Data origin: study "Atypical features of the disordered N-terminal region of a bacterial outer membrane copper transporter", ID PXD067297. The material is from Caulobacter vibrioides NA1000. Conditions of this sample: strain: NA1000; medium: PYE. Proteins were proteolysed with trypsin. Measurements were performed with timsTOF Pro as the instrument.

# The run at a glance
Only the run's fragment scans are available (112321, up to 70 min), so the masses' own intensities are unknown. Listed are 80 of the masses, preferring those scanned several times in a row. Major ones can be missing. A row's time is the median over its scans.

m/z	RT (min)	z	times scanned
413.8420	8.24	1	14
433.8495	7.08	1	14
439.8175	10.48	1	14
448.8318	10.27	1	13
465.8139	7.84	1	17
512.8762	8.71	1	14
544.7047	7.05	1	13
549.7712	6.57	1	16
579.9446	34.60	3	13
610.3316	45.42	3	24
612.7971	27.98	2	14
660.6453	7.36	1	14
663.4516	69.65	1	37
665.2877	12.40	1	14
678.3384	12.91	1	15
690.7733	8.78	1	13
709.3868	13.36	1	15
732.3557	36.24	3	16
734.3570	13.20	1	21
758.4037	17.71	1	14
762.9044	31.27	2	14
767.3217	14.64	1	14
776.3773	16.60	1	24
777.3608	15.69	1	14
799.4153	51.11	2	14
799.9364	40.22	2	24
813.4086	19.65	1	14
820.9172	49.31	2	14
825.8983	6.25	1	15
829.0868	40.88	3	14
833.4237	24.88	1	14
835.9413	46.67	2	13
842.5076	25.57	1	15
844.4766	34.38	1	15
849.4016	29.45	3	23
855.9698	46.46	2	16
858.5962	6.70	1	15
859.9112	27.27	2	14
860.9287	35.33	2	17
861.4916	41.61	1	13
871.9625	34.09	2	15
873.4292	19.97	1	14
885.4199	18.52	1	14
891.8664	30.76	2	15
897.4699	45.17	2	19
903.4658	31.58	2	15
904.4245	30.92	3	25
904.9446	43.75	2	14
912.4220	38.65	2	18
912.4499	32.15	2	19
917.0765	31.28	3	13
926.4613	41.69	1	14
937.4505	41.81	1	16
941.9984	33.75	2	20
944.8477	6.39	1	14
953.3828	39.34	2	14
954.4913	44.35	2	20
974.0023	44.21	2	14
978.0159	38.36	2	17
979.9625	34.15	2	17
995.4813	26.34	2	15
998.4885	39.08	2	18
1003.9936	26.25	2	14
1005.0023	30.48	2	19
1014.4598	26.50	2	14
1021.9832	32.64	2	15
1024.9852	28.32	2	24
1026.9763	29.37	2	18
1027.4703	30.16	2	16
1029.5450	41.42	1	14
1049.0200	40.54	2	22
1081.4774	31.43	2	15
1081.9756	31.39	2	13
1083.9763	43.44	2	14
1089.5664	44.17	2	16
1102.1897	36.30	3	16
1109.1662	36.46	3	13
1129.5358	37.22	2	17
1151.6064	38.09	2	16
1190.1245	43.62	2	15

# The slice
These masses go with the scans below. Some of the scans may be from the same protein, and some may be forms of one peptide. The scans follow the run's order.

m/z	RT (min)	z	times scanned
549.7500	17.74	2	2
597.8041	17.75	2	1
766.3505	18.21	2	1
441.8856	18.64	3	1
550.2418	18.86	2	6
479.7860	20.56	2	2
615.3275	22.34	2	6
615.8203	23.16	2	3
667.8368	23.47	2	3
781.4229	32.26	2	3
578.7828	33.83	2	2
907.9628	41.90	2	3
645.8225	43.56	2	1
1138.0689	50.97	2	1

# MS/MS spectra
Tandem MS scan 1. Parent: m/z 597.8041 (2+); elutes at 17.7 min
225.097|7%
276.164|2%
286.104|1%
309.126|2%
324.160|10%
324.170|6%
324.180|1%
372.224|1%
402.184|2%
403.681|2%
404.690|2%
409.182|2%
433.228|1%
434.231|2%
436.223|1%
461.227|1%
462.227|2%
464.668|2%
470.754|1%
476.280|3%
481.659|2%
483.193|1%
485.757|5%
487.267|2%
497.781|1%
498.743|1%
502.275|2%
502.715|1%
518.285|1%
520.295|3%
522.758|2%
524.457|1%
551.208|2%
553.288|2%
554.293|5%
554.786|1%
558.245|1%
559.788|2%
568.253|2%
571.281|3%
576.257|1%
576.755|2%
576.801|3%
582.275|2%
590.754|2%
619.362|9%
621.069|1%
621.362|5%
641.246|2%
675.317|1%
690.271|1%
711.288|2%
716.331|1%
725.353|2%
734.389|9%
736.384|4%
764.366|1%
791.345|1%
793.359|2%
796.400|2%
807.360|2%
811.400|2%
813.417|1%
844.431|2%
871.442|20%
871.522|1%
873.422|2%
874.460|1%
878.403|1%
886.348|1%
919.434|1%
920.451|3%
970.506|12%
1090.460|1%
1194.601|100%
Assignment: SHVHDVMITR (99%)
Protein: Inosine-5'-monophosphate dehydrogenase (guaB, A0A0H3C768)
Annotated peaks:
y(2)+ +TR: 276.16
y(4)+ +MI: 520.30
y(5)+ +V: 619.36
y(6)+ +D: 734.39
y(7)+ +H: 871.44
y(7)++: 436.22
y(8)+ +V: 970.51
y(8)++: 485.76
y(9)++ +H: 554.29
b(2)+ +SH: 225.10
b(3)+ +V: 324.17
b(4)+ +H: 461.23
b(5)+ +D: 576.26
b(6)+ +V: 675.32
b(7)++ +M: 403.68
b(8)+ +I: 919.43
y(3)-NH3+: 372.22
y(4)-H2O+: 502.28
b(5)-H2O+: 558.25
a(4)+: 433.23
p+: 1194.60

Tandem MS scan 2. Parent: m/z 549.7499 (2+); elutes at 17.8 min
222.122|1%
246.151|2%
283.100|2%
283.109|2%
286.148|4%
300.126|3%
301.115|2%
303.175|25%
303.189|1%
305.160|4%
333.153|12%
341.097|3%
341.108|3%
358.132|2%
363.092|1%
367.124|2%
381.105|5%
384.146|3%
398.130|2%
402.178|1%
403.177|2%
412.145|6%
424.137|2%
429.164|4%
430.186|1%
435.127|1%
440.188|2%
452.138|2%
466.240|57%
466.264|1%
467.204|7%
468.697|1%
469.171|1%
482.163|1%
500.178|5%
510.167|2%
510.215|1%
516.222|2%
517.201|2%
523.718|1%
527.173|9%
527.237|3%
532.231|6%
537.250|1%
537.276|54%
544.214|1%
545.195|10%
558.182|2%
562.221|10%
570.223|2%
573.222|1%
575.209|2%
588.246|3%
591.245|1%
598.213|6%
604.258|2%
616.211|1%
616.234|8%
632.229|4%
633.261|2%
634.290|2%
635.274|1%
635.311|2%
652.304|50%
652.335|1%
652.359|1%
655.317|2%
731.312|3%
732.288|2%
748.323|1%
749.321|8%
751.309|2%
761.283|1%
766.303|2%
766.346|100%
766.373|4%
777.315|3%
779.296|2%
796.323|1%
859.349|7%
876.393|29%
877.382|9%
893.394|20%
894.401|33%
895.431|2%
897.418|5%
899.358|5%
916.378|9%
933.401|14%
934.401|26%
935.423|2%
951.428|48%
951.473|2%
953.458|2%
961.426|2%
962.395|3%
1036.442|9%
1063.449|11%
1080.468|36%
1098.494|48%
Assignment: FGQNDAYGAR (99%)
Protein: TonB-dependent receptor (CCNA_03023, A0A0H3CAJ6)
Annotated peaks:
y(3)+ +GAR: 303.18
y(4)+ +Y: 466.24
y(5)+ +A: 537.28
y(6)+ +D: 652.30
y(7)+ +N: 766.35
y(8)+ +Q: 894.40
y(9)+ +G: 951.43
b(3)+ +FGQ: 333.15
b(5)+ +ND: 562.22
b(6)+ +A: 633.26
b(7)+ +Y: 796.32
y(3)-NH3+: 286.15
y(6)-H2O+: 634.29
y(6)-NH3+: 635.27
y(7)-NH3+: 749.32
y(8)-H2O+: 876.39
y(8)-NH3+: 877.38
y(9)-NH3+: 934.40
b(5)-H2O+: 544.21
b(5)-NH3+: 545.20
b(6)-NH3+: 616.23
b(7)-NH3+: 779.30
a(3)+: 305.16
p+: 1098.49
internal-NDA: 301.12
internal-QND: 358.13

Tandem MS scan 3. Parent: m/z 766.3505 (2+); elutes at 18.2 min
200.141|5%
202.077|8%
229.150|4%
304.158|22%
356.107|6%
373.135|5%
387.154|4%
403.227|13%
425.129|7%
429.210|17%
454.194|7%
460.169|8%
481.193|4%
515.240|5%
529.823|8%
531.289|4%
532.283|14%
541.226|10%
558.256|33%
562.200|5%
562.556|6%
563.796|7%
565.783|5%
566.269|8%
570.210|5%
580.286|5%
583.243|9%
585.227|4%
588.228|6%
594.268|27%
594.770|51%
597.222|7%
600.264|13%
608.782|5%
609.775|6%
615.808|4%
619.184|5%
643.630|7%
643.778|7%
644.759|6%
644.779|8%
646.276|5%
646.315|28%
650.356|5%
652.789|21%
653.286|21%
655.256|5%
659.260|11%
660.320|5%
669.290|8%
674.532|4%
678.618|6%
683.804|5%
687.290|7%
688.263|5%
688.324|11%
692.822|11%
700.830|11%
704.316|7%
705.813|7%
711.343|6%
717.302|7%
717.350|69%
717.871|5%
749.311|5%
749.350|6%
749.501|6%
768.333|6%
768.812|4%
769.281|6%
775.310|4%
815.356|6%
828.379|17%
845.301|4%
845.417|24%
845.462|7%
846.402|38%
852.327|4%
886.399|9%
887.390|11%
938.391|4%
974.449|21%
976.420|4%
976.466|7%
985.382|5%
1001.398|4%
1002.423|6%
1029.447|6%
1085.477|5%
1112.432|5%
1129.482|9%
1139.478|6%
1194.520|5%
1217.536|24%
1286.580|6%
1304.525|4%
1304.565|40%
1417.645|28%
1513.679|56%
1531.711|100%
Assignment: NLSNEEQADQVRE (99%)
Protein: Inosine-5'-monophosphate dehydrogenase (guaB, A0A0H3C768)
Annotated peaks:
y(2)+ +RE: 304.16
y(3)+ +V: 403.23
y(4)+ +Q: 531.29
y(5)+ +D: 646.32
y(6)+ +A: 717.35
y(7)+ +Q: 845.42
y(8)+ +E: 974.45
y(10)+ +NE: 1217.54
y(11)+ +S: 1304.57
y(11)++: 652.79
y(12)+ +L: 1417.65
b(4)+: 429.21
b(5)+ +E: 558.26
b(6)+ +E: 687.29
b(7)+ +Q: 815.36
b(8)+ +A: 886.40
b(9)+ +D: 1001.40
b(10)+ +Q: 1129.48
b(12)++ +VR: 692.82
y(7)-NH3+: 828.38
y(9)-H2O+: 1085.48
y(10)-H2O++: 600.26
y(11)-H2O+: 1286.58
y(11)-H2O++: 643.78
y(12)-NH3++: 700.83
b(5)-NH3+: 541.23
b(6)-H2O+: 669.29
b(10)-NH3+: 1112.43
a(2)+: 200.14
internal-NEE: 373.14
internal-SNEE: 460.17
y(11)++ M+1: 653.29

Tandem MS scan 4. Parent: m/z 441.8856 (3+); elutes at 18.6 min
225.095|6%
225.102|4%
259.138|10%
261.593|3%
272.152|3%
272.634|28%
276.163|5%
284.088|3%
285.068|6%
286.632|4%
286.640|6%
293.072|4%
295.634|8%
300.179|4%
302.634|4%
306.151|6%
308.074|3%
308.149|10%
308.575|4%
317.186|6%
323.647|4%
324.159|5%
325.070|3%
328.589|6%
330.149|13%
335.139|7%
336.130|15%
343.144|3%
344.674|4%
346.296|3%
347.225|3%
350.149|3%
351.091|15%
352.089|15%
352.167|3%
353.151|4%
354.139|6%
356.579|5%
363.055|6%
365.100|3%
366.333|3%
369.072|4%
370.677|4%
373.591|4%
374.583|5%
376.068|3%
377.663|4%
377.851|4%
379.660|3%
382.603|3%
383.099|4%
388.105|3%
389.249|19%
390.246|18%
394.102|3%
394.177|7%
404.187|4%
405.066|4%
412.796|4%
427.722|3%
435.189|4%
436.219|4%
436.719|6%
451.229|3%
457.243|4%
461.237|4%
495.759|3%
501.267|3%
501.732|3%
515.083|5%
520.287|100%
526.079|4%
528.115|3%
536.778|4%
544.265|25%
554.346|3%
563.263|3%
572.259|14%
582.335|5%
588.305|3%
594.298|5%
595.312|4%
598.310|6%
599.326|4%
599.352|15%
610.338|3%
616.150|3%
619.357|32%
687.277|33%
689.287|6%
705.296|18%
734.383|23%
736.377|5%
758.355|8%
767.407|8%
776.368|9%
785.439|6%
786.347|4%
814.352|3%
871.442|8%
Compared with scan 1, the neutral mass is about 129.04 Da heavier. Shared peaks include scan 1's y(2)+, y(4)+, y(5)+, y(6)+, y(7)+ and y(7)++. Moved by the same mass: scan 1's b(2)+ to 354.14 (b(3)+ here), b(5)+ to 705.30 (b(6)+ here).
Assignment: ESHVHDVMITR (99%)
Protein: Inosine-5'-monophosphate dehydrogenase (guaB, A0A0H3C768)
Annotated peaks:
y(2)+ +TR: 276.16
y(3)+ +I: 389.25
y(4)+ +M: 520.29
y(5)+ +V: 619.36
y(6)+ +D: 734.38
y(7)+ +H: 871.44
y(7)++: 436.22
b(3)+ +ESH: 354.14
b(5)++ +VH: 295.63
b(6)+ +D: 705.30
b(6)++: 353.15
y(2)-NH3+: 259.14
b(3)-H2O+: 336.13
b(5)-H2O+: 572.26
b(5)-H2O++: 286.63
b(6)-H2O+: 687.28
b(7)-H2O+: 786.35
internal-VHDV: 451.23

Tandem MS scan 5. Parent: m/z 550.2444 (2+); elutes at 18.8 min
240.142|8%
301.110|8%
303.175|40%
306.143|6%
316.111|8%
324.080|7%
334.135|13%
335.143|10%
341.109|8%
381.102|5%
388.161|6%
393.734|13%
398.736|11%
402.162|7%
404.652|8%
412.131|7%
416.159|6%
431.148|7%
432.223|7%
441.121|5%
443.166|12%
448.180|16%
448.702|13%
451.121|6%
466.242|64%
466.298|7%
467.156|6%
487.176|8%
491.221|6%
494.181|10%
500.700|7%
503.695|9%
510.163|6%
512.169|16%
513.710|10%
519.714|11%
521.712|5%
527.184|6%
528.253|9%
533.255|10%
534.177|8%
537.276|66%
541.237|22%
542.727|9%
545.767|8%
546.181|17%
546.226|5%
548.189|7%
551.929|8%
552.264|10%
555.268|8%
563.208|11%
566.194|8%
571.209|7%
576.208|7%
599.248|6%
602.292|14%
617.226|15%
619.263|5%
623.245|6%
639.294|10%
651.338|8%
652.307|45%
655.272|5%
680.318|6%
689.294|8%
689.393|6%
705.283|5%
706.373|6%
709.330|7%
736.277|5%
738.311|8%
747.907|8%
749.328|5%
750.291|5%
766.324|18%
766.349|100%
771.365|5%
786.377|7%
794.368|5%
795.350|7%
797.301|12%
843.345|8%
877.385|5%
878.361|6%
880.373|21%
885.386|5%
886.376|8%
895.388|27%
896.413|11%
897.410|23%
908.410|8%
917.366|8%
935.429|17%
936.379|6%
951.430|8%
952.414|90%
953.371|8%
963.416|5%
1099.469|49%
Against scan 2, the neutral mass is about 0.99 Da heavier. Recurring here: that scan's y(3)+, y(4)+, y(5)+, y(6)+ and y(7)+. Moved by the same mass: that scan's b(3)+ to 334.14, b(5)+ to 563.21, b(7)+ to 797.30, y(8)+ to 895.39, y(9)+ to 952.41.
Assignment: FGQ(+0.98)NDAYGAR (99%)
Protein: TonB-dependent receptor (CCNA_03023, A0A0H3CAJ6)
Annotated peaks:
y(3)+ +GAR: 303.18
y(4)+ +Y: 466.24
y(5)+ +A: 537.28
y(6)+ +D: 652.31
y(7)+ +N: 766.35
y(8)+ +Q(+0.98): 895.39
y(9)+ +G: 952.41
b(3)+ +FGQ(+0.98): 334.14
b(4)+ +N: 448.18
b(5)+ +D: 563.21
b(7)+ +AY: 797.30
y(7)-NH3+: 749.33
y(8)-H2O+: 877.39
y(8)-NH3+: 878.36
b(4)-NH3+: 431.15
b(5)-NH3+: 546.18
b(6)-NH3+: 617.23
a(3)+: 306.14
p-H2O++: 541.24
p+: 1099.47

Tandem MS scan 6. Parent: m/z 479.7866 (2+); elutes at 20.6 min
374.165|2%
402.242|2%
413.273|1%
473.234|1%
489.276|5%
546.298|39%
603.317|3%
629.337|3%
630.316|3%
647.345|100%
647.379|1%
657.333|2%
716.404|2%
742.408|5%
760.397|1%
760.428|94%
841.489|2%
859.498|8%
Assignment: VVITGSQVR (99%)
Protein: TonB-dependent receptor (CCNA_03023, A0A0H3CAJ6)
Annotated peaks:
y(3)+ +QVR: 402.24
y(4)+ +S: 489.28
y(5)+ +G: 546.30
y(6)+ +T: 647.35
y(7)+ +I: 760.43
y(8)+ +V: 859.50
b(4)+: 413.27
y(6)-H2O+: 629.34
y(6)-NH3+: 630.32
y(8)-H2O+: 841.49
internal-TGSQ: 374.17

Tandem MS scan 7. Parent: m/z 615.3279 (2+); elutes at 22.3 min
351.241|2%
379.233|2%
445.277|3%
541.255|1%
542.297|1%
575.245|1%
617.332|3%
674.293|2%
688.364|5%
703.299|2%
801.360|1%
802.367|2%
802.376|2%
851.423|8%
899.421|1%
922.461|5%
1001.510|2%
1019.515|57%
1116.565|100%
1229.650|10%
Assignment: LPPAYAGDQVAK (99%)
Protein: TonB-dependent receptor (CCNA_03023, A0A0H3CAJ6)
Annotated peaks:
y(4)+: 445.28
y(6)+ +GD: 617.33
y(7)+ +A: 688.36
y(8)+ +Y: 851.42
y(9)+ +A: 922.46
y(10)+ +P: 1019.52
y(11)+ +P: 1116.57
b(4)+: 379.23
b(5)+ +Y: 542.30
y(10)-H2O+: 1001.51
a(4)+: 351.24
p+: 1229.65
internal-PAYAGD: 575.25

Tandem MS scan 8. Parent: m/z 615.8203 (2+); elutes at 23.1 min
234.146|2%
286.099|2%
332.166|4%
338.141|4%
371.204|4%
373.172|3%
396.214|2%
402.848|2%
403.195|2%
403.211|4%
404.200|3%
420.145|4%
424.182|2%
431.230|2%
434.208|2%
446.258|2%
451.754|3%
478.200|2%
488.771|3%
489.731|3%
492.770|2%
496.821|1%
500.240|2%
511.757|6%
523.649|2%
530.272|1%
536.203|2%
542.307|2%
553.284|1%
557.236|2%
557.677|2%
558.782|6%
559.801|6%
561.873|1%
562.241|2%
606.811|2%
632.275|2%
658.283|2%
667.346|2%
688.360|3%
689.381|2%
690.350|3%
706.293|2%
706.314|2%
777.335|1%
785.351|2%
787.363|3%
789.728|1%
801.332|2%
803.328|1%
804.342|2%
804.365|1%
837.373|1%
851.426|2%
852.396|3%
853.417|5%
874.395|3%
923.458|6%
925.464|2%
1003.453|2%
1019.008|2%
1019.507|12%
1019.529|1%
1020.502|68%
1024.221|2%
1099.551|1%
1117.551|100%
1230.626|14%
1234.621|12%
Assignment: LPPAYAGDQ(+0.98)VAK (30%)
Protein: TonB-dependent receptor (CCNA_03023, A0A0H3CAJ6), if the peptide is right
Annotated peaks:
y(4)+: 446.26
y(8)+: 852.40
y(9)+ +A: 923.46
y(10)+ +P: 1020.50
y(11)+ +P: 1117.55
b(5)+: 542.31
y(10)-NH3+: 1003.45
y(11)-H2O+: 1099.55
p-H2O++: 606.81
internal-PAYA: 403.20

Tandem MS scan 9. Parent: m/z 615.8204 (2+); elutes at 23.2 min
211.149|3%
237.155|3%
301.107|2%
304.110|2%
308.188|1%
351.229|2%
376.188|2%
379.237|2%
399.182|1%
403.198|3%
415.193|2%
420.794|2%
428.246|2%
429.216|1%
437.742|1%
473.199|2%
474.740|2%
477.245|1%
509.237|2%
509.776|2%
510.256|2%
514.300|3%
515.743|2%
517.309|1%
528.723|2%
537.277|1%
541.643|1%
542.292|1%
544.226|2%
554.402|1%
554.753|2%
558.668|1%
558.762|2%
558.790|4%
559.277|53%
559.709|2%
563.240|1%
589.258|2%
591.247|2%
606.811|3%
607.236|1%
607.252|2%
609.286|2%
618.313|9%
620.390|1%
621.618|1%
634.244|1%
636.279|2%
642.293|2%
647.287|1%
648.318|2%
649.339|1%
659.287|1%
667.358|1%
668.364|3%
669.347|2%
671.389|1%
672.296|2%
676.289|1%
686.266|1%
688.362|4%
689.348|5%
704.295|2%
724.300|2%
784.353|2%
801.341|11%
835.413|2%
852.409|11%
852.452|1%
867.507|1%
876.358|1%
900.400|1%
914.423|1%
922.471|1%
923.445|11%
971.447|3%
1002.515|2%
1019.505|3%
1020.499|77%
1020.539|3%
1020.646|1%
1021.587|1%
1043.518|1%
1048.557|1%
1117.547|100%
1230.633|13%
Relative to scan 7, this peptide measures about 0.98 Da heavier. Recurring here: that scan's b(4)+ and b(5)+. Shifted by that mass: that scan's y(6)+ to 618.31, y(7)+ to 689.35, y(8)+ to 852.41, y(9)+ to 923.45, y(10)+ to 1020.50.
Assignment: LPPAYAGDQ(+0.98)VAK (90%)
Protein: TonB-dependent receptor (CCNA_03023, A0A0H3CAJ6)
Annotated peaks:
y(6)+: 618.31
y(7)+ +A: 689.35
y(8)+ +Y: 852.41
y(9)+ +A: 923.45
y(10)+ +P: 1020.50
y(11)+ +P: 1117.55
y(11)++: 559.28
b(4)+: 379.24
b(5)+ +Y: 542.29
b(9)+: 914.42
a(5)+: 514.30
p-H2O++: 606.81
p+: 1230.63
internal-PAYA: 403.20

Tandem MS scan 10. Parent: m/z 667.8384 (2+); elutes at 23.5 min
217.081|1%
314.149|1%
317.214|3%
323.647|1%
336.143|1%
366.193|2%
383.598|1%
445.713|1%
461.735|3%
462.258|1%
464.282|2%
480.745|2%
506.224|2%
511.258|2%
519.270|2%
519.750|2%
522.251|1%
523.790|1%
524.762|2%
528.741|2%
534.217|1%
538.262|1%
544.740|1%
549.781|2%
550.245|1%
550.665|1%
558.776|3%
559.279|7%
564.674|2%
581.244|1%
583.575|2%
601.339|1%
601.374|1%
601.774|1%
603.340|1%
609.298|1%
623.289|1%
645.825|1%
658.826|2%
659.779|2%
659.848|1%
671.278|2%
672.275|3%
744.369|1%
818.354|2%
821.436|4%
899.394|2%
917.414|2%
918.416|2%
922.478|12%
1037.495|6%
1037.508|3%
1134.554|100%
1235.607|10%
Assignment: VTPDTGYHFVAK (99%)
Protein: FAD-dependent dehydrogenase (CCNA_01490, A0A0H3C7H0)
Annotated peaks:
y(3)+ +VAK: 317.21
y(4)+ +F: 464.28
y(5)+ +H: 601.34
y(7)+ +GY: 821.44
y(8)+ +T: 922.48
y(8)++: 461.74
y(9)+ +D: 1037.51
y(10)+ +P: 1134.55
y(11)+ +T: 1235.61
b(10)++: 559.28
y(10)-H2O++: 558.78
y(11)-H2O++: 609.30
p-H2O++: 658.83
internal-DT: 217.08
internal-PDTGY: 534.22
internal-PDTGYH: 671.28

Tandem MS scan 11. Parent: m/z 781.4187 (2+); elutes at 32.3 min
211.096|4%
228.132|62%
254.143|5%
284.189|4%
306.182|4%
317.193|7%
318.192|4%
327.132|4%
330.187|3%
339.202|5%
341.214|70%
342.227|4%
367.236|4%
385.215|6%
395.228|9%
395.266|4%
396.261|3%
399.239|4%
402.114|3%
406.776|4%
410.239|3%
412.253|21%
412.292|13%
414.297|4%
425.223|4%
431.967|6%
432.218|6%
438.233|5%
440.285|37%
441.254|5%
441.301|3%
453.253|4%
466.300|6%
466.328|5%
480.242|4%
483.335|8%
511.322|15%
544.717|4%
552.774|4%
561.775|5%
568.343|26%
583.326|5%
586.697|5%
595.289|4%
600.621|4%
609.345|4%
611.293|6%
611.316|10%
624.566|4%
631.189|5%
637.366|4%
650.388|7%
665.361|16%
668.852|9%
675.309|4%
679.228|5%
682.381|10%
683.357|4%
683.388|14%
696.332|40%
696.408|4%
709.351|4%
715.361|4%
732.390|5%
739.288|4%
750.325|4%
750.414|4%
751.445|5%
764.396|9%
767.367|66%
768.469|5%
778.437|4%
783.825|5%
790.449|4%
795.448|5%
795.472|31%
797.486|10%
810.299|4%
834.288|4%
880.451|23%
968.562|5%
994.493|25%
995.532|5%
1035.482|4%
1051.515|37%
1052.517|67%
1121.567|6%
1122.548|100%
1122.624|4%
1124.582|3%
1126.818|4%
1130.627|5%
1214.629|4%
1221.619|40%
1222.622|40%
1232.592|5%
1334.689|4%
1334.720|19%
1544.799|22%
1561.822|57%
Assignment: VQIVAGNIATYDAAR (99%)
Protein: Inosine-5'-monophosphate dehydrogenase (guaB, A0A0H3C768)
Annotated peaks:
y(3)+ +AAR: 317.19
y(4)+ +D: 432.22
y(5)+ +Y: 595.29
y(6)+ +T: 696.33
y(7)+ +A: 767.37
y(8)+ +I: 880.45
y(9)+ +N: 994.49
y(10)+ +G: 1051.52
y(11)+ +A: 1122.55
y(11)++: 561.78
y(12)+ +V: 1221.62
y(12)++: 611.32
y(13)+ +I: 1334.72
b(2)+ +VQ: 228.13
b(3)+ +I: 341.21
b(4)+ +V: 440.29
b(5)+ +A: 511.32
b(6)+ +G: 568.34
b(7)+ +N: 682.38
b(8)+ +I: 795.47
b(11)+ +ATY: 1130.63
y(11)-H2O++: 552.77
b(7)-NH3+: 665.36
b(8)-NH3+: 778.44
a(4)+: 412.29
p+: 1561.82
internal-QIVA: 412.25
y(12)+ M+1: 1222.62

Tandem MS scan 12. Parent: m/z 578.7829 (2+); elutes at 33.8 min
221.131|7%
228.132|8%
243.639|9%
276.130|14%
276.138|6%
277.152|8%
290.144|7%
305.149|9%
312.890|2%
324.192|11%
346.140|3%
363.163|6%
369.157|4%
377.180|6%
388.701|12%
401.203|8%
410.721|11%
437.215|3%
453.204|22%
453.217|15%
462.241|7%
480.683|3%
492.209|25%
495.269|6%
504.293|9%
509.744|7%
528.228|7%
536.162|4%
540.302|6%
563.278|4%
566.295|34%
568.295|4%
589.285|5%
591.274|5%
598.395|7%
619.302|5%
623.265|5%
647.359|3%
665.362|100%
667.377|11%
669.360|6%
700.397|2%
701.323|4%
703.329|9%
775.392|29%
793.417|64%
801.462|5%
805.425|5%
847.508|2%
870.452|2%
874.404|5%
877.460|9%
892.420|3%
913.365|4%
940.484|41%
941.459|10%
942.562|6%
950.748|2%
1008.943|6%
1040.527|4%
Assignment: DTFQVLYDR (99%)
Protein: FAD-dependent dehydrogenase (CCNA_01490, A0A0H3C7H0)
Annotated peaks:
y(2)+ +DR: 290.14
y(3)+ +Y: 453.20
y(4)+ +L: 566.30
y(5)+ +V: 665.36
y(6)+ +Q: 793.42
y(7)+ +F: 940.48
b(4)+: 492.21
b(5)+ +V: 591.27
y(5)-H2O+: 647.36
y(6)-H2O+: 775.39
y(6)-NH3++: 388.70
y(7)-NH3++: 462.24
b(3)-H2O+: 346.14
a(5)+: 563.28
internal-QV: 228.13
internal-LY: 277.15
internal-TFQ: 377.18

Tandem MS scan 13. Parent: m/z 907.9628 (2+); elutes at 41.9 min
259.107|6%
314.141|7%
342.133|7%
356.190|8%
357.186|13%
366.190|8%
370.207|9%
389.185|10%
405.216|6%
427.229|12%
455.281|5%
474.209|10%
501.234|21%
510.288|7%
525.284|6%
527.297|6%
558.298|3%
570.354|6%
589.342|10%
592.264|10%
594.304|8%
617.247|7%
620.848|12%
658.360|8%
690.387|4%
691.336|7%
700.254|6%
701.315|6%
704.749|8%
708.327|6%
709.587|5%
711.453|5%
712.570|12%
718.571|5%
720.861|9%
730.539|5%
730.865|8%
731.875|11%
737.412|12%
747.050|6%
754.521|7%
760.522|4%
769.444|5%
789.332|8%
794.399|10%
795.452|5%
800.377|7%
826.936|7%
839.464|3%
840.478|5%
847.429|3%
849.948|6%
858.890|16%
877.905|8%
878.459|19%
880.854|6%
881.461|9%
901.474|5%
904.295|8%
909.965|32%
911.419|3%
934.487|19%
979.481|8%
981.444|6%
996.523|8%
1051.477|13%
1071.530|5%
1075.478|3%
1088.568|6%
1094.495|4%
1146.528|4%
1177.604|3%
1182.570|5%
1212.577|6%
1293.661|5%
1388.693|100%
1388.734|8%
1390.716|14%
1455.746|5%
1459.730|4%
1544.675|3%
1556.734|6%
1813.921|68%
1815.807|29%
Assignment: LNGAAPGGSGVGGAFNLMPK (75%)
Protein: TonB-dependent receptor (CCNA_03023, A0A0H3CAJ6), if the peptide is right
Annotated peaks:
y(9)+: 934.49
y(12)+ +SGV: 1177.60
y(15)+ +PGG: 1388.69
y(16)+ +A: 1459.73
y(18)++ +GA: 794.40
b(4)+: 356.19
b(5)+ +A: 427.23
b(9)-NH3+: 708.33

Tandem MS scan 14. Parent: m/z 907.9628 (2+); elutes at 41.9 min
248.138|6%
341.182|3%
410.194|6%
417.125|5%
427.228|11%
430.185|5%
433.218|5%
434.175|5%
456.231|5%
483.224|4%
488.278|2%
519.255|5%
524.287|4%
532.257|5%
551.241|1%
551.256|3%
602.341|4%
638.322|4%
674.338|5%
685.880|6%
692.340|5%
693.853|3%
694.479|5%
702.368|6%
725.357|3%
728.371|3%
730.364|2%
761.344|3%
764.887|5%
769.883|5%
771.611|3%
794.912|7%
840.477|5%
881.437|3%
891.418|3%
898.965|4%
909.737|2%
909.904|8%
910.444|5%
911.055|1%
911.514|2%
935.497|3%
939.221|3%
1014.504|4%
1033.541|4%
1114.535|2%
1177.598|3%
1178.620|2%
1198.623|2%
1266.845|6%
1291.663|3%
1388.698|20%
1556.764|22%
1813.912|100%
Assignment: LNGAAPGGSGVGGAFNLMPK (90%)
Protein: TonB-dependent receptor (CCNA_03023, A0A0H3CAJ6)
Annotated peaks:
y(5)+: 602.34
y(10)+: 1033.54
y(12)+ +SG: 1177.60
y(14)+ +GG: 1291.66
y(15)+ +P: 1388.70
y(16)++ +A: 730.36
b(5)+: 427.23
b(6)+ +P: 524.29
b(8)+ +GG: 638.32
b(9)+ +S: 725.36
b(11)+ +GV: 881.44
p-H2O++: 898.97

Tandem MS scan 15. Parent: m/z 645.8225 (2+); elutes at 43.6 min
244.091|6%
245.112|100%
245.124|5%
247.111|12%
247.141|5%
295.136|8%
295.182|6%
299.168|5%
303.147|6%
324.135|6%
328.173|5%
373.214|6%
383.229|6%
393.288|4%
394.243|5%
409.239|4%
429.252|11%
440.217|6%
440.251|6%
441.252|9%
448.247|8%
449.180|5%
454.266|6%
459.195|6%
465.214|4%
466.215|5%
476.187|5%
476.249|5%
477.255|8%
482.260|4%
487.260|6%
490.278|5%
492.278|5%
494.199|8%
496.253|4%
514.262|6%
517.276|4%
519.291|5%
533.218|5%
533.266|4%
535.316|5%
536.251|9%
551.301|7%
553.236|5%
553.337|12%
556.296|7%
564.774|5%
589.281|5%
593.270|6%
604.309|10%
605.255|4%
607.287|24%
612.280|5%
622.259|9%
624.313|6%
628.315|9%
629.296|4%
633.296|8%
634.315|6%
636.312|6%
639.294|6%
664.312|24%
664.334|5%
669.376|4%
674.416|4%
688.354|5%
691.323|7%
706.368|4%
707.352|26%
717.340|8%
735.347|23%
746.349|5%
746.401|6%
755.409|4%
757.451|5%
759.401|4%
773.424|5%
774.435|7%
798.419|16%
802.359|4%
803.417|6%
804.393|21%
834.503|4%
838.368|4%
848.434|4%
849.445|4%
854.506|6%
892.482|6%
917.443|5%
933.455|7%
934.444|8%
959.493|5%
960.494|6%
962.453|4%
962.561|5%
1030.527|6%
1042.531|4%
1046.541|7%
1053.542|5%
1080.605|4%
Assignment: AAMGYLGAPTIPE (99%)
Protein: Inosine-5'-monophosphate dehydrogenase (guaB, A0A0H3C768)
Annotated peaks:
y(2)+ +PE: 245.11
y(5)+ +PTI: 556.30
y(9)+: 960.49
b(5)+: 494.20
b(6)+ +L: 607.29
b(7)+ +G: 664.31
b(8)+ +A: 735.35
b(10)+ +PT: 933.46
b(11)+ +I: 1046.54
b(5)-H2O+: 476.19
b(6)-H2O+: 589.28
b(8)-H2O+: 717.34
a(7)+: 636.31
a(8)+: 707.35
internal-APTI: 383.23
internal-MGYL: 465.21

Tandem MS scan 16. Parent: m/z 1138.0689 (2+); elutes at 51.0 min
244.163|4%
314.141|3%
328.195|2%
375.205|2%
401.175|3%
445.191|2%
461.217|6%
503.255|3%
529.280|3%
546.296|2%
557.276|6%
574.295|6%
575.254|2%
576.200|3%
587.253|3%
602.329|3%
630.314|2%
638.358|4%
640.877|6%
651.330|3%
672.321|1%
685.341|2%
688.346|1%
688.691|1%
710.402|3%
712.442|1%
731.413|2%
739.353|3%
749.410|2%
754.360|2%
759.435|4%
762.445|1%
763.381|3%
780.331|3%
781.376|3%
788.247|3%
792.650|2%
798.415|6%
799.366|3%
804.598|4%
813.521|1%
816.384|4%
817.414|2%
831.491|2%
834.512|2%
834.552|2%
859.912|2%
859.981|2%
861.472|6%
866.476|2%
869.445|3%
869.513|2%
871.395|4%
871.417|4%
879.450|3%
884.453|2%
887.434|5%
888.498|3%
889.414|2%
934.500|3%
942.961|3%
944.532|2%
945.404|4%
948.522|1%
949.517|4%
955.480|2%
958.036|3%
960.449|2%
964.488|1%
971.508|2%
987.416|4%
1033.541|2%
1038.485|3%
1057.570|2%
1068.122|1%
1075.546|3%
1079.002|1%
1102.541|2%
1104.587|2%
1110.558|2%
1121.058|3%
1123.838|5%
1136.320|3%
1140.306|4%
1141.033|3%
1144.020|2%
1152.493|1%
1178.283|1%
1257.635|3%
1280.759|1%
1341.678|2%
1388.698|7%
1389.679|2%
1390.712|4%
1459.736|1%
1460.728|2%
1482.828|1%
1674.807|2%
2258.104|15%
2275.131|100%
Compared with scan 14, this peptide measures about 460.21 Da heavier. The peaks in common include scan 14's y(5)+, y(10)+ and y(15)+. Moved by the same mass: that scan's b(5)+ to 887.43 (b(10)+ here), b(11)+ to 1341.68 (b(16)+ here).
Assignment: GANAFLNGAAPGGSGVGGAFNLMPK (99%)
Protein: TonB-dependent receptor (CCNA_03023, A0A0H3CAJ6)
Annotated peaks:
y(2)+ +PK: 244.16
y(3)+ +M: 375.21
y(5)+ +NL: 602.33
y(6)+ +F: 749.41
y(9)+ +GGA: 934.50
y(10)+ +V: 1033.54
y(15)+: 1388.70
y(16)+ +A: 1459.74
b(4)+: 314.14
b(5)+ +F: 461.22
b(6)+ +L: 574.30
b(7)+ +N: 688.35
b(9)+ +GA: 816.38
b(10)+ +A: 887.43
b(16)+: 1341.68
b(6)-NH3+: 557.28
b(9)-NH3+: 799.37
p+: 2275.13
y(16)+ M+1: 1460.73

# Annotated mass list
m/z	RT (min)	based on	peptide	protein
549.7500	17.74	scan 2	FGQNDAYGAR	TonB-dependent receptor (A0A0H3CAJ6)
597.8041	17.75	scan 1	SHVHDVMITR	guaB
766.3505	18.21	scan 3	NLSNEEQADQVRE	guaB
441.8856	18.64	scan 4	ESHVHDVMITR	guaB
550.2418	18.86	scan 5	FGQ(+0.98)NDAYGAR	TonB-dependent receptor (A0A0H3CAJ6)
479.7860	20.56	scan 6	VVITGSQVR	TonB-dependent receptor (A0A0H3CAJ6)
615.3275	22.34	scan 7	LPPAYAGDQVAK	TonB-dependent receptor (A0A0H3CAJ6)
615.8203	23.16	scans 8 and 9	LPPAYAGDQ(+0.98)VAK	TonB-dependent receptor (A0A0H3CAJ6)
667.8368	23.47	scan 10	VTPDTGYHFVAK	FAD-dependent dehydrogenase (A0A0H3C7H0)
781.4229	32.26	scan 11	VQIVAGNIATYDAAR	guaB
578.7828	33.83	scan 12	DTFQVLYDR	FAD-dependent dehydrogenase (A0A0H3C7H0)
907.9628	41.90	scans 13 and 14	LNGAAPGGSGVGGAFNLMPK	TonB-dependent receptor (A0A0H3CAJ6)
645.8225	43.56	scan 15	AAMGYLGAPTIPE	guaB
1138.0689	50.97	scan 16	GANAFLNGAAPGGSGVGGAFNLMPK	TonB-dependent receptor (A0A0H3CAJ6)

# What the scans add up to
- Scans 1, 3, 4, 11 and 15: 5 peptides of Inosine-5'-monophosphate dehydrogenase (guaB, A0A0H3C768). These scans cover residues 71-83, 269-283, 439-451 and 468-478 of its 487 residues.
- Scans 2, 5, 6, 7, 9, 14 and 16: 5 peptides of TonB-dependent receptor (CCNA_03023, A0A0H3CAJ6). These scans cover residues 35-55, 152-176 and 206-215 of its 721 residues. Scans 8 and 13 may belong here too.
- Scans 10 and 12: 2 peptides of FAD-dependent dehydrogenase (CCNA_01490, A0A0H3C7H0). These scans cover residues 79-90 and 274-282 of its 546 residues.